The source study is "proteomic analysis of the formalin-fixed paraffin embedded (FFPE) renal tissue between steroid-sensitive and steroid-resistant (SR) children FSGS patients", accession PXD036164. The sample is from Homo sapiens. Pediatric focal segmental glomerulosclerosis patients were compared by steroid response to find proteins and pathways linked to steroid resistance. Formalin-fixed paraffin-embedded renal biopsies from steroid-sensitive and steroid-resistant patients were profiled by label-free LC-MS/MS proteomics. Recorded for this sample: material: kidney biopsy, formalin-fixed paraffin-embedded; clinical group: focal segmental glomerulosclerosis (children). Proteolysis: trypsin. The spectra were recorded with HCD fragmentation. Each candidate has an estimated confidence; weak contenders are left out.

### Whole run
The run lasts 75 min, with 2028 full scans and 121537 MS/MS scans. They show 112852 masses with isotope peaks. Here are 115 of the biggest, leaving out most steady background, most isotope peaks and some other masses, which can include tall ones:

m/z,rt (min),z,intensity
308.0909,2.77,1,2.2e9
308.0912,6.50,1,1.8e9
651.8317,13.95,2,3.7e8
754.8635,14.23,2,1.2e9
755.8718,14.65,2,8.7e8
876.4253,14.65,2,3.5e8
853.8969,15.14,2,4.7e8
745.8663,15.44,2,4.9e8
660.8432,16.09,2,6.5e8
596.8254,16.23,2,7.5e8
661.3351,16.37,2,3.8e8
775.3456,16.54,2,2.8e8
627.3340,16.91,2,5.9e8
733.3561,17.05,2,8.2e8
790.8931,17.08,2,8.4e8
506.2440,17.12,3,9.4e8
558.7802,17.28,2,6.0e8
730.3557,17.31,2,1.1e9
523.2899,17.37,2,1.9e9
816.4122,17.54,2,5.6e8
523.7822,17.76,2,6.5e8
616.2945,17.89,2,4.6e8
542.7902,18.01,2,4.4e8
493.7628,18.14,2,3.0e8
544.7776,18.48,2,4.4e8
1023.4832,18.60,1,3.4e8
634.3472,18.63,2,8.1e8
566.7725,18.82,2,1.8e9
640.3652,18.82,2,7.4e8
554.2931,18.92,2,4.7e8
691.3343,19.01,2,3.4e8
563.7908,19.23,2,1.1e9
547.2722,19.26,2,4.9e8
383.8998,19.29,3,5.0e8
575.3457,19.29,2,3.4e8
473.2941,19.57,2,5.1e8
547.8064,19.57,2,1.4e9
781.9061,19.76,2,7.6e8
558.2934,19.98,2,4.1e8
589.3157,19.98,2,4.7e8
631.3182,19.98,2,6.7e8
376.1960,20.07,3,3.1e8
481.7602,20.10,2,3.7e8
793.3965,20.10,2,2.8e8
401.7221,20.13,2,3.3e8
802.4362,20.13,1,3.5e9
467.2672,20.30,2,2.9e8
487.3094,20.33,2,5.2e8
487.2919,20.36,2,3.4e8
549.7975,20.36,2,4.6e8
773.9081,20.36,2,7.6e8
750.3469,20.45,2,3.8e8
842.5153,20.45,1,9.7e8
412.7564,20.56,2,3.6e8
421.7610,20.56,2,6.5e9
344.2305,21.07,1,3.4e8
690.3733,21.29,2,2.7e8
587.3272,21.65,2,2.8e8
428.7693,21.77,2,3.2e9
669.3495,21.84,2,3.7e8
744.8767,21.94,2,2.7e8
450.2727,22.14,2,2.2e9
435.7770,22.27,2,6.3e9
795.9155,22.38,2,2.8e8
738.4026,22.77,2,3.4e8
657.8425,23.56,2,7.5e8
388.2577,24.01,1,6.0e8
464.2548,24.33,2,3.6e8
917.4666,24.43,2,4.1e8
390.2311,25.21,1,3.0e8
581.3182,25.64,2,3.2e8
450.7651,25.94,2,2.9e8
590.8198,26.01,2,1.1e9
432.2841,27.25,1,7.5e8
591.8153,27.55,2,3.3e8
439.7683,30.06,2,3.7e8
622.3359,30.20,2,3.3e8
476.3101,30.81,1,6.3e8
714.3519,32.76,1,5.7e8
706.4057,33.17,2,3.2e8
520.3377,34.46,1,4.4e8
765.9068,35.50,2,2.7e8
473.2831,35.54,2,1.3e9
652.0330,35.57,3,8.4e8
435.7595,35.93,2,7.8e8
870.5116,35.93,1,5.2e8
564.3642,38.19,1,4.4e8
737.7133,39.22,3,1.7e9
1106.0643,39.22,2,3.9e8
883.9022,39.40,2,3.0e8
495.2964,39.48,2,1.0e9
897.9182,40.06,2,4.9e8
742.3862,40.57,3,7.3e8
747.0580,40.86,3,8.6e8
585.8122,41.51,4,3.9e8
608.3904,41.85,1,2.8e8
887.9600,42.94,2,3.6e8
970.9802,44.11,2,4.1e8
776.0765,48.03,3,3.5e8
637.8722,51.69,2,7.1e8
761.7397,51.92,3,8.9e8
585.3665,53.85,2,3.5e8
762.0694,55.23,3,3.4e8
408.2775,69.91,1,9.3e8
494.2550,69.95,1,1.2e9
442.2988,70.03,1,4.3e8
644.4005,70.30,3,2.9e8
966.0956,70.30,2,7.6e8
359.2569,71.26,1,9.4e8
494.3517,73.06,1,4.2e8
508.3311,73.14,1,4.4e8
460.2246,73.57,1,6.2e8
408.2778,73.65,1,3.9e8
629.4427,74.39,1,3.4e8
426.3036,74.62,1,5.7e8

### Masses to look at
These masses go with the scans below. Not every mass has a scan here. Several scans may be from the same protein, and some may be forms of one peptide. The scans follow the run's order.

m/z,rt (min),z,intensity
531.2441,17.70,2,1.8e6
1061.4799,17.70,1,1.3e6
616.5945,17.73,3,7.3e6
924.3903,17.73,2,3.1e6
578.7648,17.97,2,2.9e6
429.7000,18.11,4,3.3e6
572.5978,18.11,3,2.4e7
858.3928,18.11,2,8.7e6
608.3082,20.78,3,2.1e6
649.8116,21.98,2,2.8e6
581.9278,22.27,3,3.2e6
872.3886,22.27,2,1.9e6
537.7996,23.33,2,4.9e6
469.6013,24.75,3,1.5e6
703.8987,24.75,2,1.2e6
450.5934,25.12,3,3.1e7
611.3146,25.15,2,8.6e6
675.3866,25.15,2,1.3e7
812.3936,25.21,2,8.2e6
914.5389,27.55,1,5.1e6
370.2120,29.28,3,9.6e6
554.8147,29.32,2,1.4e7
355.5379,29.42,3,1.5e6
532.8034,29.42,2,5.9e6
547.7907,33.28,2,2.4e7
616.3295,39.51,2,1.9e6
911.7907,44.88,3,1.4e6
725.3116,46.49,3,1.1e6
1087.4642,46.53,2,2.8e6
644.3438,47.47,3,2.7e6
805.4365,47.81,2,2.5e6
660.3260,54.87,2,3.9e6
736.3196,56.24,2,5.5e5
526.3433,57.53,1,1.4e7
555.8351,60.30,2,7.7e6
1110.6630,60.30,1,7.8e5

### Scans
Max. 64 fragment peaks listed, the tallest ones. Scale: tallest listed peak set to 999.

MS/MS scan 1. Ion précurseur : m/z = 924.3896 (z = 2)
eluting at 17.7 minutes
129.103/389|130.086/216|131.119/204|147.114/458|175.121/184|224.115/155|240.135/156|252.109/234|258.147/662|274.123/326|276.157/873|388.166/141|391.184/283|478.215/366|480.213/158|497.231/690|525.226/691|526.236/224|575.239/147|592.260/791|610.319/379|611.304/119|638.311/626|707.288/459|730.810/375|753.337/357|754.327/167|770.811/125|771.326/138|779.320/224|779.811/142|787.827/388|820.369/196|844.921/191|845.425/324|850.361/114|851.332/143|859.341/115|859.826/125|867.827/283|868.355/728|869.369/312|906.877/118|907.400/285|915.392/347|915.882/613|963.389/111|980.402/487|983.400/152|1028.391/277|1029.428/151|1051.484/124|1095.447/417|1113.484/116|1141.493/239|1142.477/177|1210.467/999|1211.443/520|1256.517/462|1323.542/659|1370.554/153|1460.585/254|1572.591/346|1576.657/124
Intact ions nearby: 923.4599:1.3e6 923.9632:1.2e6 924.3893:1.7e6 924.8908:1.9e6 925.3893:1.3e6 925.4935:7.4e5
What each peak is:
y1 +K 147.11
y2 +E 276.16
y3 +D 391.18
y4 +S 478.22
y5 +N 592.26
y6 +D 707.29
y7 +L 820.37
y8 +C[+57.0215] 980.40
y9 +D 1095.45
y10 +D 1210.47
y11 +L 1323.54
y12 +H 1460.59
y12^2 730.81
y13^2 +N 787.83
b2 +LC[+57.0215] 274.12
b3 +N 388.17
b4 +H 525.23
b5 +L 638.31
b6 +D 753.34
b7 +D 868.36
b8 +C[+57.0215] 1028.39
b9 +L 1141.49
b10 +D 1256.52
b11 +N 1370.55
b13 +SD 1572.59
b14^2 +E 851.33
y1-H2O 129.10
y1-NH3 130.09
y2-H2O 258.15
y5-NH3 575.24
y8-NH3 963.39
y13-NH3^2 779.32
y14-NH3^2 859.34
b7-H2O 850.36
a4 497.23
a5 610.32
a9 1113.48
precursor-H2O^2 915.39
precursor-NH3^2 915.88
int(NH-CO) 224.12
int(NH) 252.11
Candidates, best first:
  LC[+57.0215]NHLDDC[+57.0215]LDNSDEK, probability 99%
From: Low-density lipoprotein receptor-related protein 2 (LRP2, P98164)

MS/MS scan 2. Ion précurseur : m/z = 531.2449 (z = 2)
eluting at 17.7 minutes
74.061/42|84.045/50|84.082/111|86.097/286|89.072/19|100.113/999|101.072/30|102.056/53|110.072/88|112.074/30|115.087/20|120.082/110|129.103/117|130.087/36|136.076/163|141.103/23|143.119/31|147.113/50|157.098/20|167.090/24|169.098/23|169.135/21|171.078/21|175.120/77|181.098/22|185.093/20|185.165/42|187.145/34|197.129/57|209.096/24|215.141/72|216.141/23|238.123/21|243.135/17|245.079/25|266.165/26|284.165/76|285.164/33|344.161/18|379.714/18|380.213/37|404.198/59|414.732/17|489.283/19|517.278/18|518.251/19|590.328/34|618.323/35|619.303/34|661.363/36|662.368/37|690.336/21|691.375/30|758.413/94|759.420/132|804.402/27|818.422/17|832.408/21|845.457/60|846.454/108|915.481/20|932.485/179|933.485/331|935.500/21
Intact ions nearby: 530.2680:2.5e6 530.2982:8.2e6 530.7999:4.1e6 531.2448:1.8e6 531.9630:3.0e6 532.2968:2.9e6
What each peak is:
y1 +K 147.11
y3 +PC[+57.0215] 404.20
y6 +ATN 690.34
b2 +[-17.0265]-QP 209.10
y1-H2O 129.10
y1-NH3 130.09
a1 84.05
a2 181.10
a3 344.16
imm. T 74.06
imm. K-NH3 84.08
imm. Q 101.07
imm. Y 136.08
Candidates, best first:
  [-17.0265]-QPYATNPC[+57.0215]K, probability 90%
From: Low-density lipoprotein receptor-related protein 2 (LRP2, P98164)

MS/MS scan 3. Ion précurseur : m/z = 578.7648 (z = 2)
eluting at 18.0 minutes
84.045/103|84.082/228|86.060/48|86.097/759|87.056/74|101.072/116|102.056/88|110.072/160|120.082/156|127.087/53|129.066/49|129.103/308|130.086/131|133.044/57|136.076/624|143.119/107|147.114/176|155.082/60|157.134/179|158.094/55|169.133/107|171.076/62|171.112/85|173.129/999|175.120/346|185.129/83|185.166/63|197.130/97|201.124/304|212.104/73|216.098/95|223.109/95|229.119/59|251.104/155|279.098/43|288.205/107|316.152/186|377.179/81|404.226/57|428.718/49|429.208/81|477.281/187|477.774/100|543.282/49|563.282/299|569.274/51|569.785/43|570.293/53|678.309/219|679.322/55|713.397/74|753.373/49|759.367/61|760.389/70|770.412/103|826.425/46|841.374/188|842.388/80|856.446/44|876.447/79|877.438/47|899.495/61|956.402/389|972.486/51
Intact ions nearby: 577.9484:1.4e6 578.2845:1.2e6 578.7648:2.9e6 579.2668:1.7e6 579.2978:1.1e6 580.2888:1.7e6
What each peak is:
y1 +R 175.12
y3 +SD 377.18
y5 +SV 563.28
y6 +D 678.31
y7 +Y 841.37
y8 +D 956.40
b2 +SL 201.12
b3 +D 316.15
y1-NH3 158.09
a2 173.13
int(LD) 229.12
int(DY-CO) 251.10
int(DY) 279.10
imm. L/I 86.10
imm. Y 136.08
Candidates, best first:
  SLDYDSVSDR, probability 99%
From: Low-density lipoprotein receptor-related protein 2 (LRP2, P98164)

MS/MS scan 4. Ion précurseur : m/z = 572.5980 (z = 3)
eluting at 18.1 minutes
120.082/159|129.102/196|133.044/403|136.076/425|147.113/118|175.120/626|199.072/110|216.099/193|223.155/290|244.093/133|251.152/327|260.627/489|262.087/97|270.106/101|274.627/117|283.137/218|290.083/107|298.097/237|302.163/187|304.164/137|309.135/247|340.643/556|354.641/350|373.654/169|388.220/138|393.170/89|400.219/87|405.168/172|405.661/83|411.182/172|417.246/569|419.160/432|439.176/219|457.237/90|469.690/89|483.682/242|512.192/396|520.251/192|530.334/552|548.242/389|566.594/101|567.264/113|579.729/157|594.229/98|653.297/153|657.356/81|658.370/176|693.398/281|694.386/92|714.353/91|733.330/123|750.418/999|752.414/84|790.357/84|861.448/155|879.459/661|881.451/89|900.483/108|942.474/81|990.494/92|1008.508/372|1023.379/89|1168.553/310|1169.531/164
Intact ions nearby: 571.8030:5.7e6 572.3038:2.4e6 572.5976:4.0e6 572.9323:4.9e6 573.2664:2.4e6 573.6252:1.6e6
What each peak is:
y1 +R 175.12
y2 +E 304.16
y3 +L 417.25
y4 +I 530.33
y5 +Y 693.40
y6 +G 750.42
y7 +E 879.46
y8 +E 1008.51
y9 +C[+57.0215] 1168.55
y10^2 +H 653.30
b2 +HL 251.15
b3 +C[+57.0215] 411.18
b4 +H 548.24
b4^2 274.63
b5^2 +C[+57.0215] 354.64
b6^2 +E 419.16
b7^2 +E 483.68
b8 +G 1023.38
b8^2 512.19
y3-NH3 400.22
y7-H2O 861.45
y8-H2O 990.49
b3-H2O 393.17
a2 223.16
a4 520.25
precursor-H2O^3 566.59
int(C[+57.0215]E-CO) 262.09
int(C[+57.0215]E) 290.08
int(C[+57.0215]H) 298.10
imm. C(cam) 133.04
imm. Y 136.08
Candidates, best first:
  HLC[+57.0215]HC[+57.0215]EEGYILER, probability 99%
From: Low-density lipoprotein receptor-related protein 2 (LRP2, P98164)

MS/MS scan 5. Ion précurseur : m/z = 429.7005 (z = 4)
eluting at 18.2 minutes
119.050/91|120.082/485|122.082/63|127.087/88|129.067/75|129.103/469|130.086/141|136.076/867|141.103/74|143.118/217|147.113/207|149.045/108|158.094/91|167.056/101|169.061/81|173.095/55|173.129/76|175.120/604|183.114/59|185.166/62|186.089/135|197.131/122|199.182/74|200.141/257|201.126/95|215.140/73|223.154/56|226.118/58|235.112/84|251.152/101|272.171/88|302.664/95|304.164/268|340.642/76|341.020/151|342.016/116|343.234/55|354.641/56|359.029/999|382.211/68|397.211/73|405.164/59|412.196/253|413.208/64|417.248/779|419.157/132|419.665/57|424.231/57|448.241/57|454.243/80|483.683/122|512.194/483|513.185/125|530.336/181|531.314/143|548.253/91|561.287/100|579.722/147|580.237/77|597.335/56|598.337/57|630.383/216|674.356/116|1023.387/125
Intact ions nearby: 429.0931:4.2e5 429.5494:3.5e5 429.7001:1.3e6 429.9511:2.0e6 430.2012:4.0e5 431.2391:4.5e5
Same neutral mass as scan 4, at another charge and at about the same time. The peaks in common include scan 4's b6^2, b7^2, b8, b8^2, y1, y2, y3 and y4.
What each peak is:
y1 +R 175.12
y2 +E 304.16
y3 +L 417.25
y4 +I 530.34
b2 +HL 251.15
b5^2 +C[+57.0215]HC[+57.0215] 354.64
b6^2 +E 419.16
b7^2 +E 483.68
b8 +G 1023.39
b8^2 512.19
y1-NH3 158.09
a2 223.15
imm. Y 136.08
Candidates, best first:
  HLC[+57.0215]HC[+57.0215]EEGYILER, probability 99%
From: Low-density lipoprotein receptor-related protein 2 (LRP2, P98164)

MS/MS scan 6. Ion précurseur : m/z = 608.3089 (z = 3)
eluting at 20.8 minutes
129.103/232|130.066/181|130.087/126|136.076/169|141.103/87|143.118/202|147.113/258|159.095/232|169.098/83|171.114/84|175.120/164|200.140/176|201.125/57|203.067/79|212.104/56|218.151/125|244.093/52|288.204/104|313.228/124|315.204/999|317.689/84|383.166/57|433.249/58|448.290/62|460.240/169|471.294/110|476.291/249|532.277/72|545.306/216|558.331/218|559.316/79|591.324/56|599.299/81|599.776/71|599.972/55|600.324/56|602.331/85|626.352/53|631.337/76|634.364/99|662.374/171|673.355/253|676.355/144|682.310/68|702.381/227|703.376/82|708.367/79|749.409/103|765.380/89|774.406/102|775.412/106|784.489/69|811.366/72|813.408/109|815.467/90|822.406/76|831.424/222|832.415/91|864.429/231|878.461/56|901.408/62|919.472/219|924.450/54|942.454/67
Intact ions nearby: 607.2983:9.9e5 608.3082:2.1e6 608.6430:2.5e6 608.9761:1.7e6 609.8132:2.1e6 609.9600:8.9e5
What each peak is:
y1 +K 147.11
y2 +A 218.15
y3 +P 315.20
y5 +GV 471.29
y6 +S 558.33
y7 +D 673.36
y8 +T 774.41
y9 +G 831.42
b2 +GK[+14.0157] 200.14
b3 +L 313.23
b4 +Y 476.29
b5 +W 662.37
b6 +S 749.41
b7 +D 864.43
y1-H2O 129.10
y1-NH3 130.09
y2-NH3 201.13
y9-H2O 813.41
y10-NH3 942.45
int(PA-CO) 141.10
int(PA) 169.10
int(SD) 203.07
int(DQ) 244.09
imm. Y 136.08
imm. W 159.10
Candidates, best first:
  GK[+14.0157]LYWSDQGTDSGVPAK, probability 85%
From: Low-density lipoprotein receptor-related protein 2 (LRP2, P98164)

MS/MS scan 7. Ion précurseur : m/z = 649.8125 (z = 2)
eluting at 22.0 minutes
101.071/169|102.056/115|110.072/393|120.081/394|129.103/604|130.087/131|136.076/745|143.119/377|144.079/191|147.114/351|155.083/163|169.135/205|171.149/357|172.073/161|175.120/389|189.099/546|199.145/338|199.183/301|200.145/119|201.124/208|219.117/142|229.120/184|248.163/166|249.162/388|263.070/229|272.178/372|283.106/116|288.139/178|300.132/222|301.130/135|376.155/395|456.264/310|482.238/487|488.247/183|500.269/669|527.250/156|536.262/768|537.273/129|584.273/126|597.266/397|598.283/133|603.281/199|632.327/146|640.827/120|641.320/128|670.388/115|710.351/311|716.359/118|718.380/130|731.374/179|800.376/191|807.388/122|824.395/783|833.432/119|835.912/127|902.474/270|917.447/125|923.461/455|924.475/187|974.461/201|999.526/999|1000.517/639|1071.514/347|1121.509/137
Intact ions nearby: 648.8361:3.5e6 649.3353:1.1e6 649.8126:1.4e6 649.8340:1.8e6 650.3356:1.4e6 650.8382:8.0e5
What each peak is:
y1 +R 175.12
y4 +GSY 482.24
y5 +D 597.27
y6 +L 710.35
y7 +N 824.40
y8 +V 923.46
b2 +ID 229.12
b3 +M[+15.9949] 376.16
a2 201.12
imm. Y 136.08
Candidates, best first:
  IDM[+15.9949]VNLDGSYR, probability 99%
From: Low-density lipoprotein receptor-related protein 2 (LRP2, P98164)

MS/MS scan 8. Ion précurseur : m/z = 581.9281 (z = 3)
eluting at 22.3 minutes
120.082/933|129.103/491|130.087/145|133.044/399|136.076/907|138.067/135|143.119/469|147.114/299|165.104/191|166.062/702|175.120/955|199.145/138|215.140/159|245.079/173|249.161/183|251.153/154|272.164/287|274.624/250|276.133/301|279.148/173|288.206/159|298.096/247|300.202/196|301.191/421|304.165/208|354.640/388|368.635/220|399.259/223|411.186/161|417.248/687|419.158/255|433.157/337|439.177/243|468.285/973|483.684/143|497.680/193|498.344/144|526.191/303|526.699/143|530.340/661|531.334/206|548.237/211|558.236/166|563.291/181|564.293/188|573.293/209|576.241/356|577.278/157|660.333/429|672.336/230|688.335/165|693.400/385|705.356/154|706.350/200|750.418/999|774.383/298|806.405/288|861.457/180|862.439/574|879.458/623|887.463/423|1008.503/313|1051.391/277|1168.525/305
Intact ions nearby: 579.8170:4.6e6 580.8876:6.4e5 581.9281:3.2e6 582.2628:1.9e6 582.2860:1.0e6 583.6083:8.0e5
Compared with scan 5, the neutral mass is about 27.99 Da heavier. Shared peaks include scan 5's y1, y2, y3 and y4. Shifted by that mass, divided by the ion's charge: that scan's b2 to 279.15, b5^2 to 368.64, b6^2 to 433.16, b7^2 to 497.68, b8 to 1051.39.
What each peak is:
y1 +R 175.12
y2 +E 304.17
y3 +L 417.25
y4 +I 530.34
y5 +Y 693.40
y6 +G 750.42
y7 +E 879.46
y8 +E 1008.50
y9 +C[+57.0215] 1168.53
b1 +[+27.9949]-H 166.06
b2 +L 279.15
b3 +C[+57.0215] 439.18
b4 +H 576.24
b5^2 +C[+57.0215] 368.64
b6^2 +E 433.16
b7^2 +E 497.68
b8 +G 1051.39
b8^2 526.19
y7-H2O 861.46
y7-NH3 862.44
a1 138.07
a2 251.15
a3 411.19
int(C[+57.0215]H) 298.10
imm. C(cam) 133.04
imm. Y 136.08
Candidates, best first:
  [+27.9949]-HLC[+57.0215]HC[+57.0215]EEGYILER, probability 90%
From: Low-density lipoprotein receptor-related protein 2 (LRP2, P98164)

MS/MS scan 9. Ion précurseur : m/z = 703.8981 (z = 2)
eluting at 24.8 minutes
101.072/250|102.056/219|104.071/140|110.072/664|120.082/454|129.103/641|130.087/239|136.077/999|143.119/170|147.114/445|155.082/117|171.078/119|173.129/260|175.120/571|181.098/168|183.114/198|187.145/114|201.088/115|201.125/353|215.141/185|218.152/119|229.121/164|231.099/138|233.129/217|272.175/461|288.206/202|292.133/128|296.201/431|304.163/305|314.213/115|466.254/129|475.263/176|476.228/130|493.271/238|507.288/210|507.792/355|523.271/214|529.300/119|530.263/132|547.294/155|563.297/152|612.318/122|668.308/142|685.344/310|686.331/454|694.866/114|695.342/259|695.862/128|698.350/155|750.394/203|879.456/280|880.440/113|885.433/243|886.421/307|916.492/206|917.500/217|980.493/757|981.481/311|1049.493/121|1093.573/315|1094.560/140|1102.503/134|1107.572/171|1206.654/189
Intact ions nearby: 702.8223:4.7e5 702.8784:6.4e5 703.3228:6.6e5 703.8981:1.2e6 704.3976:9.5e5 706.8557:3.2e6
What each peak is:
y1 +R 175.12
y2 +P 272.18
y3 +H[+57.0215] 466.25
y4 +G 523.27
y6 +NL 750.39
y7 +E 879.46
y8 +T 980.49
y9 +I 1093.57
y9^2 547.29
y10 +L 1206.65
b2 +VT 201.13
b3 +L 314.21
b2-H2O 183.11
b3-H2O 296.20
a2 173.13
imm. E 102.06
imm. H 110.07
Candidates, best first:
  VTLITENLGH[+57.0215]PR, probability 90%
From: Low-density lipoprotein receptor-related protein 2 (LRP2, P98164)

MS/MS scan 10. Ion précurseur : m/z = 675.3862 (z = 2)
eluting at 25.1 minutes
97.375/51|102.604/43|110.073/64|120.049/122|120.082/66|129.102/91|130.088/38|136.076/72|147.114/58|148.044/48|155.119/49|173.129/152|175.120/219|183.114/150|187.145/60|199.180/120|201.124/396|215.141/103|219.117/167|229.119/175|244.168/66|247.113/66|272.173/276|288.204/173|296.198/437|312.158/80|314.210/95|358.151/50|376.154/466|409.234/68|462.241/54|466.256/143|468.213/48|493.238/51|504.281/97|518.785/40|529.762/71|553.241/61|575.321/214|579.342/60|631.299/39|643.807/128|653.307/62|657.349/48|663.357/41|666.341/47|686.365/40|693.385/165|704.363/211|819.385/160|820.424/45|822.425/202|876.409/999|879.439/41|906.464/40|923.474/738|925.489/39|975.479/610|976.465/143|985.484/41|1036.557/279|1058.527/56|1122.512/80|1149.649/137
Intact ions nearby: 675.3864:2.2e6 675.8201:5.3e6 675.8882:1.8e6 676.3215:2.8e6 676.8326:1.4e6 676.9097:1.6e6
Relative to scan 9, the neutral mass is about 57.02 Da lighter. Recurring here: scan 9's b2, b3, y1 and y2. Moved by the same mass: scan 9's y3 to 409.23, y4 to 466.26, y6 to 693.39, y7 to 822.43, y8 to 923.47.
What each peak is:
y1 +R 175.12
y2 +P 272.17
y3 +H 409.23
y4 +G 466.26
y5 +L 579.34
y6 +N 693.39
y7 +E 822.43
y8 +T 923.47
y8^2 462.24
y9 +I 1036.56
y9^2 518.79
y10 +L 1149.65
y10^2 575.32
b2 +VT 201.12
b3 +L 314.21
b2-H2O 183.11
b3-H2O 296.20
a2 173.13
int(TL-CO) 187.15
int(TL) 215.14
imm. H 110.07
Candidates, best first:
  VTLITENLGHPR, probability 99%
From: Low-density lipoprotein receptor-related protein 2 (LRP2, P98164)
Likely co-fragmented peptide: DLM[+15.9949]VGDEASELR, 2+, precursor 675.82. Ions: b2 229.12, y2 288.20, b3 376.15, y4 504.28, y6 704.36, y7 819.39, y8 876.41, y9 975.48, y10 1122.51

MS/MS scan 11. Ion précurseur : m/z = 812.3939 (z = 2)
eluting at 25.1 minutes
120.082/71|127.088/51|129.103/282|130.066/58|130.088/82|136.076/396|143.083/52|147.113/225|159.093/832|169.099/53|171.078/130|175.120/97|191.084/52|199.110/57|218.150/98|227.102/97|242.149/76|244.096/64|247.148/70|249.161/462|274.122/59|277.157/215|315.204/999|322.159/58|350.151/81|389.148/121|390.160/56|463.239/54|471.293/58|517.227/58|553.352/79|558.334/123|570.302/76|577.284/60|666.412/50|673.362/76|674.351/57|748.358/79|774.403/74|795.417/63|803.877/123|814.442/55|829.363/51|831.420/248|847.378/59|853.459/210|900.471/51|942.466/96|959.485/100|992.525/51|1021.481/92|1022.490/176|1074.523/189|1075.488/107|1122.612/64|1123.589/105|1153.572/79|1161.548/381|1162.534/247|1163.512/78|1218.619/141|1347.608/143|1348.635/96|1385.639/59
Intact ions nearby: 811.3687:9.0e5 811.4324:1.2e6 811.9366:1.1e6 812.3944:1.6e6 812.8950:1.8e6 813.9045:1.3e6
Relative to scan 6, the neutral mass is about 199.13 Da lighter. Shared peaks include scan 6's y1, y2, y3, y5, y6, y7, y8 and y9. Moved by the same mass: scan 6's b4 to 277.16 (b2 here), b5 to 463.24 (b3 here).
What each peak is:
y1 +K 147.11
y2 +A 218.15
y3 +P 315.20
y5 +GV 471.29
y6 +S 558.33
y7 +D 673.36
y8 +T 774.40
y9 +G 831.42
y10 +Q 959.49
y11 +D 1074.52
y12 +S 1161.55
y13 +W 1347.61
b2 +LY 277.16
b3 +W 463.24
y1-H2O 129.10
y1-NH3 130.09
y10-NH3 942.47
a2 249.16
precursor-NH3^2 803.88
int(PA) 169.10
int(DQ) 244.10
int(WS) 274.12
int(YW-CO) 322.16
int(YW) 350.15
int(WSD) 389.15
imm. Y 136.08
imm. W 159.09
Candidates, best first:
  LYWSDQGTDSGVPAK, probability 99%
From: Low-density lipoprotein receptor-related protein 2 (LRP2, P98164)

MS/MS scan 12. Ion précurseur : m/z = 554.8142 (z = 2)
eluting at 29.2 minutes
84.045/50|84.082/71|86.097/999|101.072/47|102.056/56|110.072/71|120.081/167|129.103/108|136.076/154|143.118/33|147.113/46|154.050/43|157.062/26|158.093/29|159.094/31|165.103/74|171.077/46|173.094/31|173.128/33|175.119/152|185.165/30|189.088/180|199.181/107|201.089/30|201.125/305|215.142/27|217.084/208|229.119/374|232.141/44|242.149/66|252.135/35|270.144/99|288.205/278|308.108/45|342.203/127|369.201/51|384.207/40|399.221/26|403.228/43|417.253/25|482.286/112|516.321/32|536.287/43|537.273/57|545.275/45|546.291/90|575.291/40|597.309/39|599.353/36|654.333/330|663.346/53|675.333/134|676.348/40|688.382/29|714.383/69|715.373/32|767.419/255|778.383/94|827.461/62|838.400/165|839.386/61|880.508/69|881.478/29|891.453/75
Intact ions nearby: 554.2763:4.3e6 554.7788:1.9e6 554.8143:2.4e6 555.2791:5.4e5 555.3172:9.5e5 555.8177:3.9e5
What each peak is:
y1 +R 175.12
y2 +G 232.14
y3 +H 369.20
y4 +I 482.29
y5 +D 597.31
y6 +G 654.33
y7 +I 767.42
y8 +L 880.51
b2 +DL 229.12
b3 +L 342.20
y1-NH3 158.09
a2 201.13
imm. L/I 86.10
imm. H 110.07
Candidates, best first:
  DLLIGDIHGR, probability 99%
From: Low-density lipoprotein receptor-related protein 2 (LRP2, P98164)

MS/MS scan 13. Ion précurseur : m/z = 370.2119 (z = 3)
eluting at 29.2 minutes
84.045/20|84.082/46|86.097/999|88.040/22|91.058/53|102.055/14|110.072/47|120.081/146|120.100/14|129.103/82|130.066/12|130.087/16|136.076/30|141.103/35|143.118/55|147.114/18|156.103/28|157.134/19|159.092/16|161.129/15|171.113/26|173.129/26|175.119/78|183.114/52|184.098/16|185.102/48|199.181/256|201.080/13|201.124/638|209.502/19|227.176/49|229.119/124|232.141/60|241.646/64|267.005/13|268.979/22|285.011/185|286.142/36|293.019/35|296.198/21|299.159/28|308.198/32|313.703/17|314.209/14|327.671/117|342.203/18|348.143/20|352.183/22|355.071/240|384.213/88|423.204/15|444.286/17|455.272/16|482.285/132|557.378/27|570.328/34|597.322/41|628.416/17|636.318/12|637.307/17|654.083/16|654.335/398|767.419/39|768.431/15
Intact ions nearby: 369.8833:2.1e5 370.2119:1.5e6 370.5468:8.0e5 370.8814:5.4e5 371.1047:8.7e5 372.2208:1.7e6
Same neutral mass as scan 12, at another charge and at about the same time. The peaks in common include that scan's b2, b3, y1, y2, y4, y6 and y7.
What each peak is:
y1 +R 175.12
y2 +G 232.14
y3^2 +H 185.10
y4 +I 482.29
y4^2 241.65
y5^2 +D 299.16
y6 +G 654.34
y6^2 327.67
y7 +I 767.42
y7^2 384.21
b2 +DL 229.12
b3 +L 342.20
y6-H2O 636.32
y6-NH3 637.31
a1 88.04
a2 201.12
a3 314.21
int(IG-CO) 143.12
int(IG) 171.11
int(LL-CO) 199.18
int(LL) 227.18
int(IGD) 286.14
imm. L/I 86.10
imm. H 110.07
Candidates, best first:
  DLLIGDIHGR, probability 99%
From: Low-density lipoprotein receptor-related protein 2 (LRP2, P98164)

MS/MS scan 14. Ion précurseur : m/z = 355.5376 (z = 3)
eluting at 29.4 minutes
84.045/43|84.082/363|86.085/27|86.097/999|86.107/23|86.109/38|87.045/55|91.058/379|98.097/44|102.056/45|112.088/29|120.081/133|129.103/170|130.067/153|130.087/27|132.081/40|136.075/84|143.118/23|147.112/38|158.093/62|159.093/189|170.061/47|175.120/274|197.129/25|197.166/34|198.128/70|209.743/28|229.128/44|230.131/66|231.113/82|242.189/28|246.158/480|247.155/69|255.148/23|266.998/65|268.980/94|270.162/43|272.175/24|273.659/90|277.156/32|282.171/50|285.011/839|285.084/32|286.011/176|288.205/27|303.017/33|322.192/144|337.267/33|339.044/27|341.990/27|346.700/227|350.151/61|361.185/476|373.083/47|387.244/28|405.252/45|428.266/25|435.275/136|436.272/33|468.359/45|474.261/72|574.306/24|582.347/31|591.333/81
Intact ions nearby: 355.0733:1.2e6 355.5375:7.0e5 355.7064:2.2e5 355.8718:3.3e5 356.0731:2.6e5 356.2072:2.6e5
What each peak is:
y1 +R 175.12
y2 +A 246.16
y3 +D 361.19
b2 +KL 242.19
b3 +Y 405.25
b4 +W 591.33
y1-NH3 158.09
y2-NH3 229.13
b3-H2O 387.24
b4-NH3 574.31
imm. K-NH3 84.08
imm. L/I 86.10
imm. R-NH3 112.09
imm. Y 136.08
imm. W 159.09
Candidates, best first:
  KLYWLDAR, probability 99%
From: Low-density lipoprotein receptor-related protein 2 (LRP2, P98164)

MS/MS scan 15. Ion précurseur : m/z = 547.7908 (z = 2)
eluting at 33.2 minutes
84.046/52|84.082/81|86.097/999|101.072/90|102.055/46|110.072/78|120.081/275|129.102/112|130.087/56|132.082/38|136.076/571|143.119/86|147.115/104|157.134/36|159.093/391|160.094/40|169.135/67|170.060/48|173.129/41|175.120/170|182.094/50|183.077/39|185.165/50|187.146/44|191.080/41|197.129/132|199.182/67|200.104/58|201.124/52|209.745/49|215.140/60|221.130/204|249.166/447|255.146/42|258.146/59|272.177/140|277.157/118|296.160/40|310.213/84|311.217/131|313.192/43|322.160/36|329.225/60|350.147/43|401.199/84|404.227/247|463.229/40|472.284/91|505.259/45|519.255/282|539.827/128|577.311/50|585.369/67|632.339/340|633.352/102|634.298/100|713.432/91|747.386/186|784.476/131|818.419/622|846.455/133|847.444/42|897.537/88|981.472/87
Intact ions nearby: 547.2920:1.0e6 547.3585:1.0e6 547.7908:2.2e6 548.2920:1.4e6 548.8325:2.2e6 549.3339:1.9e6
What each peak is:
y1 +R 175.12
y3 +TQ 404.23
y4 +D 519.26
y5 +I 632.34
y6 +W 818.42
y7 +Y 981.47
b2 +LY 277.16
y6-NH3^2 401.20
imm. Q-NH3 84.05
imm. L/I 86.10
imm. Q 101.07
imm. Y 136.08
imm. W 159.09
Candidates, best first:
  LYWIDTQR, probability 99%
From: Low-density lipoprotein receptor-related protein 2 (LRP2, P98164)

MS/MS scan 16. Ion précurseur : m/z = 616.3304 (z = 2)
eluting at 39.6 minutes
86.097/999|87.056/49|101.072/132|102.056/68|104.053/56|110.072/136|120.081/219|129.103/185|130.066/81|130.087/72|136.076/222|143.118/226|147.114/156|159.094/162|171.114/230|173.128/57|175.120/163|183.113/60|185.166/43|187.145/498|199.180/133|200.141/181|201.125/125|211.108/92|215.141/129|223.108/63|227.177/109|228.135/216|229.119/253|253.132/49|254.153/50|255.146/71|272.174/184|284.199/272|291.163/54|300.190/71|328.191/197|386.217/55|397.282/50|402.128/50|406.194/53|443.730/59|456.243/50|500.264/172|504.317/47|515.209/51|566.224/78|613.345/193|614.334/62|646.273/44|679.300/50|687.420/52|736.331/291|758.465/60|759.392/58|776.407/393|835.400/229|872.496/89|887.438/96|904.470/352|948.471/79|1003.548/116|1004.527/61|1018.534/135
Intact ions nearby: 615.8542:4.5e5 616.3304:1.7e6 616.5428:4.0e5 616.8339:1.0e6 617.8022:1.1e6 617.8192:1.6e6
What each peak is:
y1 +R 175.12
y2 +P 272.17
y3 +N 386.22
y4 +N 500.26
y5 +L 613.35
y6 +Y 776.41
y7 +Q 904.47
y8 +V 1003.55
b2 +[+27.9949]-TV 229.12
b3 +V 328.19
b4 +Q 456.24
y2-NH3 255.15
y6-NH3 759.39
y7-NH3 887.44
b2-H2O 211.11
a1 102.06
a2 201.13
a3 300.19
int(VQ-CO) 200.14
int(VQ) 228.14
imm. L/I 86.10
imm. N 87.06
imm. Q 101.07
imm. Y 136.08
Candidates, best first:
  [+27.9949]-TVVQYLNNPR, probability 85%
From: Low-density lipoprotein receptor-related protein 2 (LRP2, P98164)

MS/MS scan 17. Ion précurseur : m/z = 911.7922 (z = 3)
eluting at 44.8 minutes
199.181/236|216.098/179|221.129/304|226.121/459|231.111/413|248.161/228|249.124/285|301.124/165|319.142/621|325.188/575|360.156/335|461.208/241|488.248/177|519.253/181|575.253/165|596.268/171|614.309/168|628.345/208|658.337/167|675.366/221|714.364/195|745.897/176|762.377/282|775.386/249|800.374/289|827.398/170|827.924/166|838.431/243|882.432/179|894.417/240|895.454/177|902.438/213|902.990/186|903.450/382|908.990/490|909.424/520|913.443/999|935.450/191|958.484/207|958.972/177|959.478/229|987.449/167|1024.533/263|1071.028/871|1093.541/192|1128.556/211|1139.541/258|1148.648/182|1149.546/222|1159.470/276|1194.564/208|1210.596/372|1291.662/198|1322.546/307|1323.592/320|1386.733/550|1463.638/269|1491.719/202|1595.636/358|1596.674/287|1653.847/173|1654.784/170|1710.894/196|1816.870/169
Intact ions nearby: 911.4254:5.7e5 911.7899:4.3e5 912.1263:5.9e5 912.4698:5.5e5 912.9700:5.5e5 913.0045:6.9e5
What each peak is:
y2 +YH 319.14
y4 +TV 519.25
y8 935.45
y11 +SLR 1291.66
y13^2 +QA 745.90
y14 +Y 1653.85
y15 +Y 1816.87
y16^2 +V 958.48
y18^2 +PQ 1071.03
b2 +FT 249.12
b2-H2O 231.11
b3-H2O 360.16
b4-H2O 461.21
b5-H2O 575.25
b20-H2O^2 1149.55
a2 221.13
int(PQV) 325.19
int(PQVY) 488.25
Candidates, best first:
  FTETNPQVYYQASLRPYGVTVYH, probability 90%
From: Low-density lipoprotein receptor-related protein 2 (LRP2, P98164)

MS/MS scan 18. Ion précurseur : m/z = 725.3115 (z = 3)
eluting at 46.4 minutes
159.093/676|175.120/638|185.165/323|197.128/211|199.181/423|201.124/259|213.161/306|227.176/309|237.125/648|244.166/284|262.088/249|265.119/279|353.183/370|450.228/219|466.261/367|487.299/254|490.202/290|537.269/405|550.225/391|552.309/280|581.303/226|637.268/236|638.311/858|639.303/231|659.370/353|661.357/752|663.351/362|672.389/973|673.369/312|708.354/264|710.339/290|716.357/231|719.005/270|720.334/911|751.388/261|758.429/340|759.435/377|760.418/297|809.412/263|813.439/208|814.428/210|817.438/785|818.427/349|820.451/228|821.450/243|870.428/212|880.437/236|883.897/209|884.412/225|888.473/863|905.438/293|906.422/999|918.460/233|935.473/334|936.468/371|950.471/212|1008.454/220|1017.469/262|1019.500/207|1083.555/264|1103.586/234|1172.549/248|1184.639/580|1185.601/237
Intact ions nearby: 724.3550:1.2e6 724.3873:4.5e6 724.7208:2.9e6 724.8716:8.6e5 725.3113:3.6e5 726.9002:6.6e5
What each peak is:
y4 550.23
y6 +GI 720.33
y7 +W 906.42
y8 +I 1019.50
b2 +TC[+57.0215] 262.09
b4 +VE 490.20
b5 +F 637.27
imm. W 159.09
Candidates, best first:
  TC[+57.0215]VEFDDC[+57.0215]QIWGIC[+57.0215]DQK, probability 90%
From: Low-density lipoprotein receptor-related protein 2 (LRP2, P98164)

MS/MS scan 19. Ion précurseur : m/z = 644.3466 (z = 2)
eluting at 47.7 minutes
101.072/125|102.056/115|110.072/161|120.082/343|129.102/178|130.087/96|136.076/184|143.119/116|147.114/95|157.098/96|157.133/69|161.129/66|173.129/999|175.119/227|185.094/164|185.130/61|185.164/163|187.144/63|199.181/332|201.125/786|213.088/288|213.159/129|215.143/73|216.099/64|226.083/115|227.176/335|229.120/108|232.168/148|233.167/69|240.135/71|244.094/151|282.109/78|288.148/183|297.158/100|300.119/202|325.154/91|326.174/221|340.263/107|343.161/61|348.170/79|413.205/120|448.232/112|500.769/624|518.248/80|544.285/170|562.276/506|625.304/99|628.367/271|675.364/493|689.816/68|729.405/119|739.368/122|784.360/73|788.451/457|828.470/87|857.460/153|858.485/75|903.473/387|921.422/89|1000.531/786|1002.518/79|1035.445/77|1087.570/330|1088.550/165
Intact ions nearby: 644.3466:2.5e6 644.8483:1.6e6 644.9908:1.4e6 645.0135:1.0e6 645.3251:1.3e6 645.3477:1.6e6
What each peak is:
y1 +R 175.12
y3 +C[+57.0215]L 448.23
y4 +N 562.28
y5 +L 675.36
y6 +L 788.45
y7 +D 903.47
y8 +P 1000.53
y8^2 500.77
y9 +S 1087.57
y9^2 544.29
b2 +SL 201.13
a2 173.13
int(SP-CO) 157.10
int(SP) 185.09
int(LL-CO) 199.18
int(PD) 213.09
int(LL) 227.18
int(DL) 229.12
int(SPD-H2O) 282.11
int(SPD) 300.12
int(PDL) 326.17
int(LSPD) 413.21
Candidates, best first:
  SLSPDLLNC[+57.0215]LR, probability 99%
From: Low-density lipoprotein receptor-related protein 2 (LRP2, P98164)

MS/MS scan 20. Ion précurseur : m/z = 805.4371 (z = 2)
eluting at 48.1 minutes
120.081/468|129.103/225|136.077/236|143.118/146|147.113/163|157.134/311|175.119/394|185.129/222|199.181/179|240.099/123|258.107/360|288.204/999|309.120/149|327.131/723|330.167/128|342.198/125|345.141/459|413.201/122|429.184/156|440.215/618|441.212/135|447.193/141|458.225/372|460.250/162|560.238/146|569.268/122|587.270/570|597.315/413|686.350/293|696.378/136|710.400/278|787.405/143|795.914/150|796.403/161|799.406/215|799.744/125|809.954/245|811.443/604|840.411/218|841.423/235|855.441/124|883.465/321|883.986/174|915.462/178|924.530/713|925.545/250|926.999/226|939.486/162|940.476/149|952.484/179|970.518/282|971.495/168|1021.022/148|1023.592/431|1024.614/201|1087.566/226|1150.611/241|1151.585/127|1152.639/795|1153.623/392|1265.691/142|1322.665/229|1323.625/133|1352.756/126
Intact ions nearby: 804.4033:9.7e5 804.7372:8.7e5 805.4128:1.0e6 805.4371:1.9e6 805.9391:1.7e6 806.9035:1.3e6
What each peak is:
y1 +R 175.12
y2 +I 288.20
y4 +GD 460.25
y5 +H 597.32
y6 +L 710.40
y7 +T 811.44
y8 +L 924.53
y9 +V 1023.59
y10 +E 1152.64
y12 +SI 1352.76
b2 +[+27.9949]-TQ 258.11
b3 +S 345.14
b4 +I 458.23
b5 +E 587.27
b10 1150.61
b12 +GD 1322.67
b2-H2O 240.10
b3-H2O 327.13
b4-H2O 440.22
int(SIE) 330.17
Candidates, best first:
  [+27.9949]-TQSIEVLTLHGDIR, probability 90%
From: Low-density lipoprotein receptor-related protein 2 (LRP2, P98164)

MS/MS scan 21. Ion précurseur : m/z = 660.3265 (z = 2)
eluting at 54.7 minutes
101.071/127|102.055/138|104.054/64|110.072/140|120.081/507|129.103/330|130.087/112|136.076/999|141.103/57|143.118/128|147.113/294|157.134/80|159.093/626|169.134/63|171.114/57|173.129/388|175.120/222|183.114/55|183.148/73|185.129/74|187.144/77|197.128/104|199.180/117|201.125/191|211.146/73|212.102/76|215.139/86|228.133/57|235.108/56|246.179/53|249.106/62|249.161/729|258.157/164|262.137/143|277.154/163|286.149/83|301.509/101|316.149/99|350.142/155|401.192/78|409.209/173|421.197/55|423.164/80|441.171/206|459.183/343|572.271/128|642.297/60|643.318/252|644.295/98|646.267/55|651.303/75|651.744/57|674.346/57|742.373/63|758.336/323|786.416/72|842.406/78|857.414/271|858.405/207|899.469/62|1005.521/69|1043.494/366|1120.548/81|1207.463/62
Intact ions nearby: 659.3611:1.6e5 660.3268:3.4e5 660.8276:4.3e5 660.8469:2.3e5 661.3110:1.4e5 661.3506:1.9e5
What each peak is:
y1 +K 147.11
y2 +D 262.14
y3 +F 409.21
y4 +Y 572.27
y5 +A 643.32
y6 +D 758.34
y7 +V 857.41
y8 +W 1043.49
b2 +LY 277.15
y1-H2O 129.10
y1-NH3 130.09
a2 249.16
precursor-H2O^2 651.30
int(AY) 235.11
imm. F 120.08
imm. Y 136.08
imm. W 159.09
Candidates, best first:
  LYWVDAYFDK, probability 99%
From: Low-density lipoprotein receptor-related protein 2 (LRP2, P98164)

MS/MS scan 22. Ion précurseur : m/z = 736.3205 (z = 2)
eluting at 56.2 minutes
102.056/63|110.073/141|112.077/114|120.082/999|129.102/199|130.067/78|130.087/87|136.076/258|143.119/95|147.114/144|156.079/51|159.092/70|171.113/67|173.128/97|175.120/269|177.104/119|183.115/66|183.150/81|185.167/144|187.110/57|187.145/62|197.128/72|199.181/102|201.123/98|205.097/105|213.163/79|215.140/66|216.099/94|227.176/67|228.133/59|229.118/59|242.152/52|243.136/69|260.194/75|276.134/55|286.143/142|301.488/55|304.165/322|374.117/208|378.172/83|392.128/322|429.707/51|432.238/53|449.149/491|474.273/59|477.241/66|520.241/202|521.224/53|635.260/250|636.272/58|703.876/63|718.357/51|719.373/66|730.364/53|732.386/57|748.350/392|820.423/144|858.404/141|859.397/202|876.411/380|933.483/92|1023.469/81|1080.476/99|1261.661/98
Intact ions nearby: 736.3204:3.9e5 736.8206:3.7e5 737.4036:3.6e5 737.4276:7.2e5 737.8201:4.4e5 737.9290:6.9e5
What each peak is:
y1 +R 175.12
y2 +E 304.17
y4 +TD 520.24
y5 +D 635.26
y6 +L 748.35
y7 +Q 876.41
y8 +F 1023.47
y9 +G 1080.48
b3 +C[+39.9949]TF 392.13
b4 +G 449.15
y7-H2O 858.40
y7-H2O^2 429.71
b3-H2O 374.12
int(FG-CO) 177.10
int(LD-CO) 201.12
int(FG) 205.10
int(LD) 229.12
int(QL) 242.15
int(FQ) 276.13
imm. E 102.06
imm. F 120.08
Candidates, best first:
  C[+39.9949]TFGFQLDTDER, probability 70%
From: Low-density lipoprotein receptor-related protein 2 (LRP2, P98164), if the peptide is right

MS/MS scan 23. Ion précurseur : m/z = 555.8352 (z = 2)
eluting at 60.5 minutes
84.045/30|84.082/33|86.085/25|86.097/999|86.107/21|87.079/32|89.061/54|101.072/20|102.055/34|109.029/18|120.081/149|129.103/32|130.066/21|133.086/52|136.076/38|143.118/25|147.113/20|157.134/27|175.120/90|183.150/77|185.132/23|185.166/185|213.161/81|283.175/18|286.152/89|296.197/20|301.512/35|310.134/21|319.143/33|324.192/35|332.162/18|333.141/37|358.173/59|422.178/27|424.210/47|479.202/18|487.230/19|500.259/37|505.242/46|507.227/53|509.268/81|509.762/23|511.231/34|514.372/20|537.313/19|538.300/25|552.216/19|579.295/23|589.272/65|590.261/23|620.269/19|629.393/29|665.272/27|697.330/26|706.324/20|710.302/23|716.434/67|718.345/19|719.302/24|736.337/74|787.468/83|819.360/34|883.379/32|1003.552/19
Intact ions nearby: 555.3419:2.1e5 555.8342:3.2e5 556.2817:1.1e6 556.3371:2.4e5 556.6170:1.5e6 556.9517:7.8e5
What each peak is:
y1 +R 175.12
y4 +LII 514.37
y6 +SD 716.43
y7 +A 787.47
b3 +[-17.0265]-QVI 324.19
a1 84.05
a3 296.20
imm. L/I 86.10
imm. Q 101.07
Candidates, best first:
  [-17.0265]-QVIASDLIIR, probability 99%
From: Low-density lipoprotein receptor-related protein 2 (LRP2, P98164)

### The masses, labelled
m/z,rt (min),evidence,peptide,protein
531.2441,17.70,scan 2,[-17.0265]-QPYATNPC[+57.0215]K,LRP2
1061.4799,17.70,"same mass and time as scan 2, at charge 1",[-17.0265]-QPYATNPC[+57.0215]K,LRP2
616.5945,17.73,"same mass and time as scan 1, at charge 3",LC[+57.0215]NHLDDC[+57.0215]LDNSDEK,LRP2
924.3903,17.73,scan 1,LC[+57.0215]NHLDDC[+57.0215]LDNSDEK,LRP2
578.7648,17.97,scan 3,SLDYDSVSDR,LRP2
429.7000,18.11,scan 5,HLC[+57.0215]HC[+57.0215]EEGYILER,LRP2
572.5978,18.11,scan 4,HLC[+57.0215]HC[+57.0215]EEGYILER,LRP2
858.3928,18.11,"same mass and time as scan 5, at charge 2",HLC[+57.0215]HC[+57.0215]EEGYILER,LRP2
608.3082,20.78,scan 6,GK[+14.0157]LYWSDQGTDSGVPAK,LRP2
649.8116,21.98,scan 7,IDM[+15.9949]VNLDGSYR,LRP2
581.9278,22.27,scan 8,[+27.9949]-HLC[+57.0215]HC[+57.0215]EEGYILER,LRP2
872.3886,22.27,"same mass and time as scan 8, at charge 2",[+27.9949]-HLC[+57.0215]HC[+57.0215]EEGYILER,LRP2
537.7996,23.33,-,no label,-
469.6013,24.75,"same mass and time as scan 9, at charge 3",VTLITENLGH[+57.0215]PR,LRP2
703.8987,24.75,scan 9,VTLITENLGH[+57.0215]PR,LRP2
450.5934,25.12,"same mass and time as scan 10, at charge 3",VTLITENLGHPR,LRP2
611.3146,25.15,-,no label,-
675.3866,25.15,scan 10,VTLITENLGHPR,LRP2
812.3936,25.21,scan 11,LYWSDQGTDSGVPAK,LRP2
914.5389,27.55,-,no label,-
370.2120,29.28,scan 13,DLLIGDIHGR,LRP2
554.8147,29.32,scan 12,DLLIGDIHGR,LRP2
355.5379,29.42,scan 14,KLYWLDAR,LRP2
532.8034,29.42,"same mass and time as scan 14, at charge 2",KLYWLDAR,LRP2
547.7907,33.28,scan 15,LYWIDTQR,LRP2
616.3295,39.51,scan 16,[+27.9949]-TVVQYLNNPR,LRP2
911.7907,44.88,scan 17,FTETNPQVYYQASLRPYGVTVYH,LRP2
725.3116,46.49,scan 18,TC[+57.0215]VEFDDC[+57.0215]QIWGIC[+57.0215]DQK,LRP2
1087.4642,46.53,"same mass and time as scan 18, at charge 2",TC[+57.0215]VEFDDC[+57.0215]QIWGIC[+57.0215]DQK,LRP2
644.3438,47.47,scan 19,SLSPDLLNC[+57.0215]LR,LRP2
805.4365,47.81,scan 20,[+27.9949]-TQSIEVLTLHGDIR,LRP2
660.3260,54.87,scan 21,LYWVDAYFDK,LRP2
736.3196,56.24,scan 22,C[+39.9949]TFGFQLDTDER (uncertain),"LRP2, if the peptide is right"
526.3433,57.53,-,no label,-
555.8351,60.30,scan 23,[-17.0265]-QVIASDLIIR,LRP2
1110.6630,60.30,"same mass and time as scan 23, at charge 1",[-17.0265]-QVIASDLIIR,LRP2

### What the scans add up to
- Scans 1, 2, 3, 4, 5, 6, 7, 8, 9, 10, 11, 12, 13, 14, 15, 16, 17, 18, 19, 20, 21 and 23: 18 peptides of Low-density lipoprotein receptor-related protein 2 (LRP2, P98164). These scans cover residues 345-361, 369-381, 403-412, 491-513, 630-652, 656-664, 820-829, 884-893, 1634-1643, 1732-1742, 1842-1855, 1883-1899, 2423-2432, 3093-3107, 3241-3248 and 3283-3290 of its 4655 residues. Scan 22 may belong here too.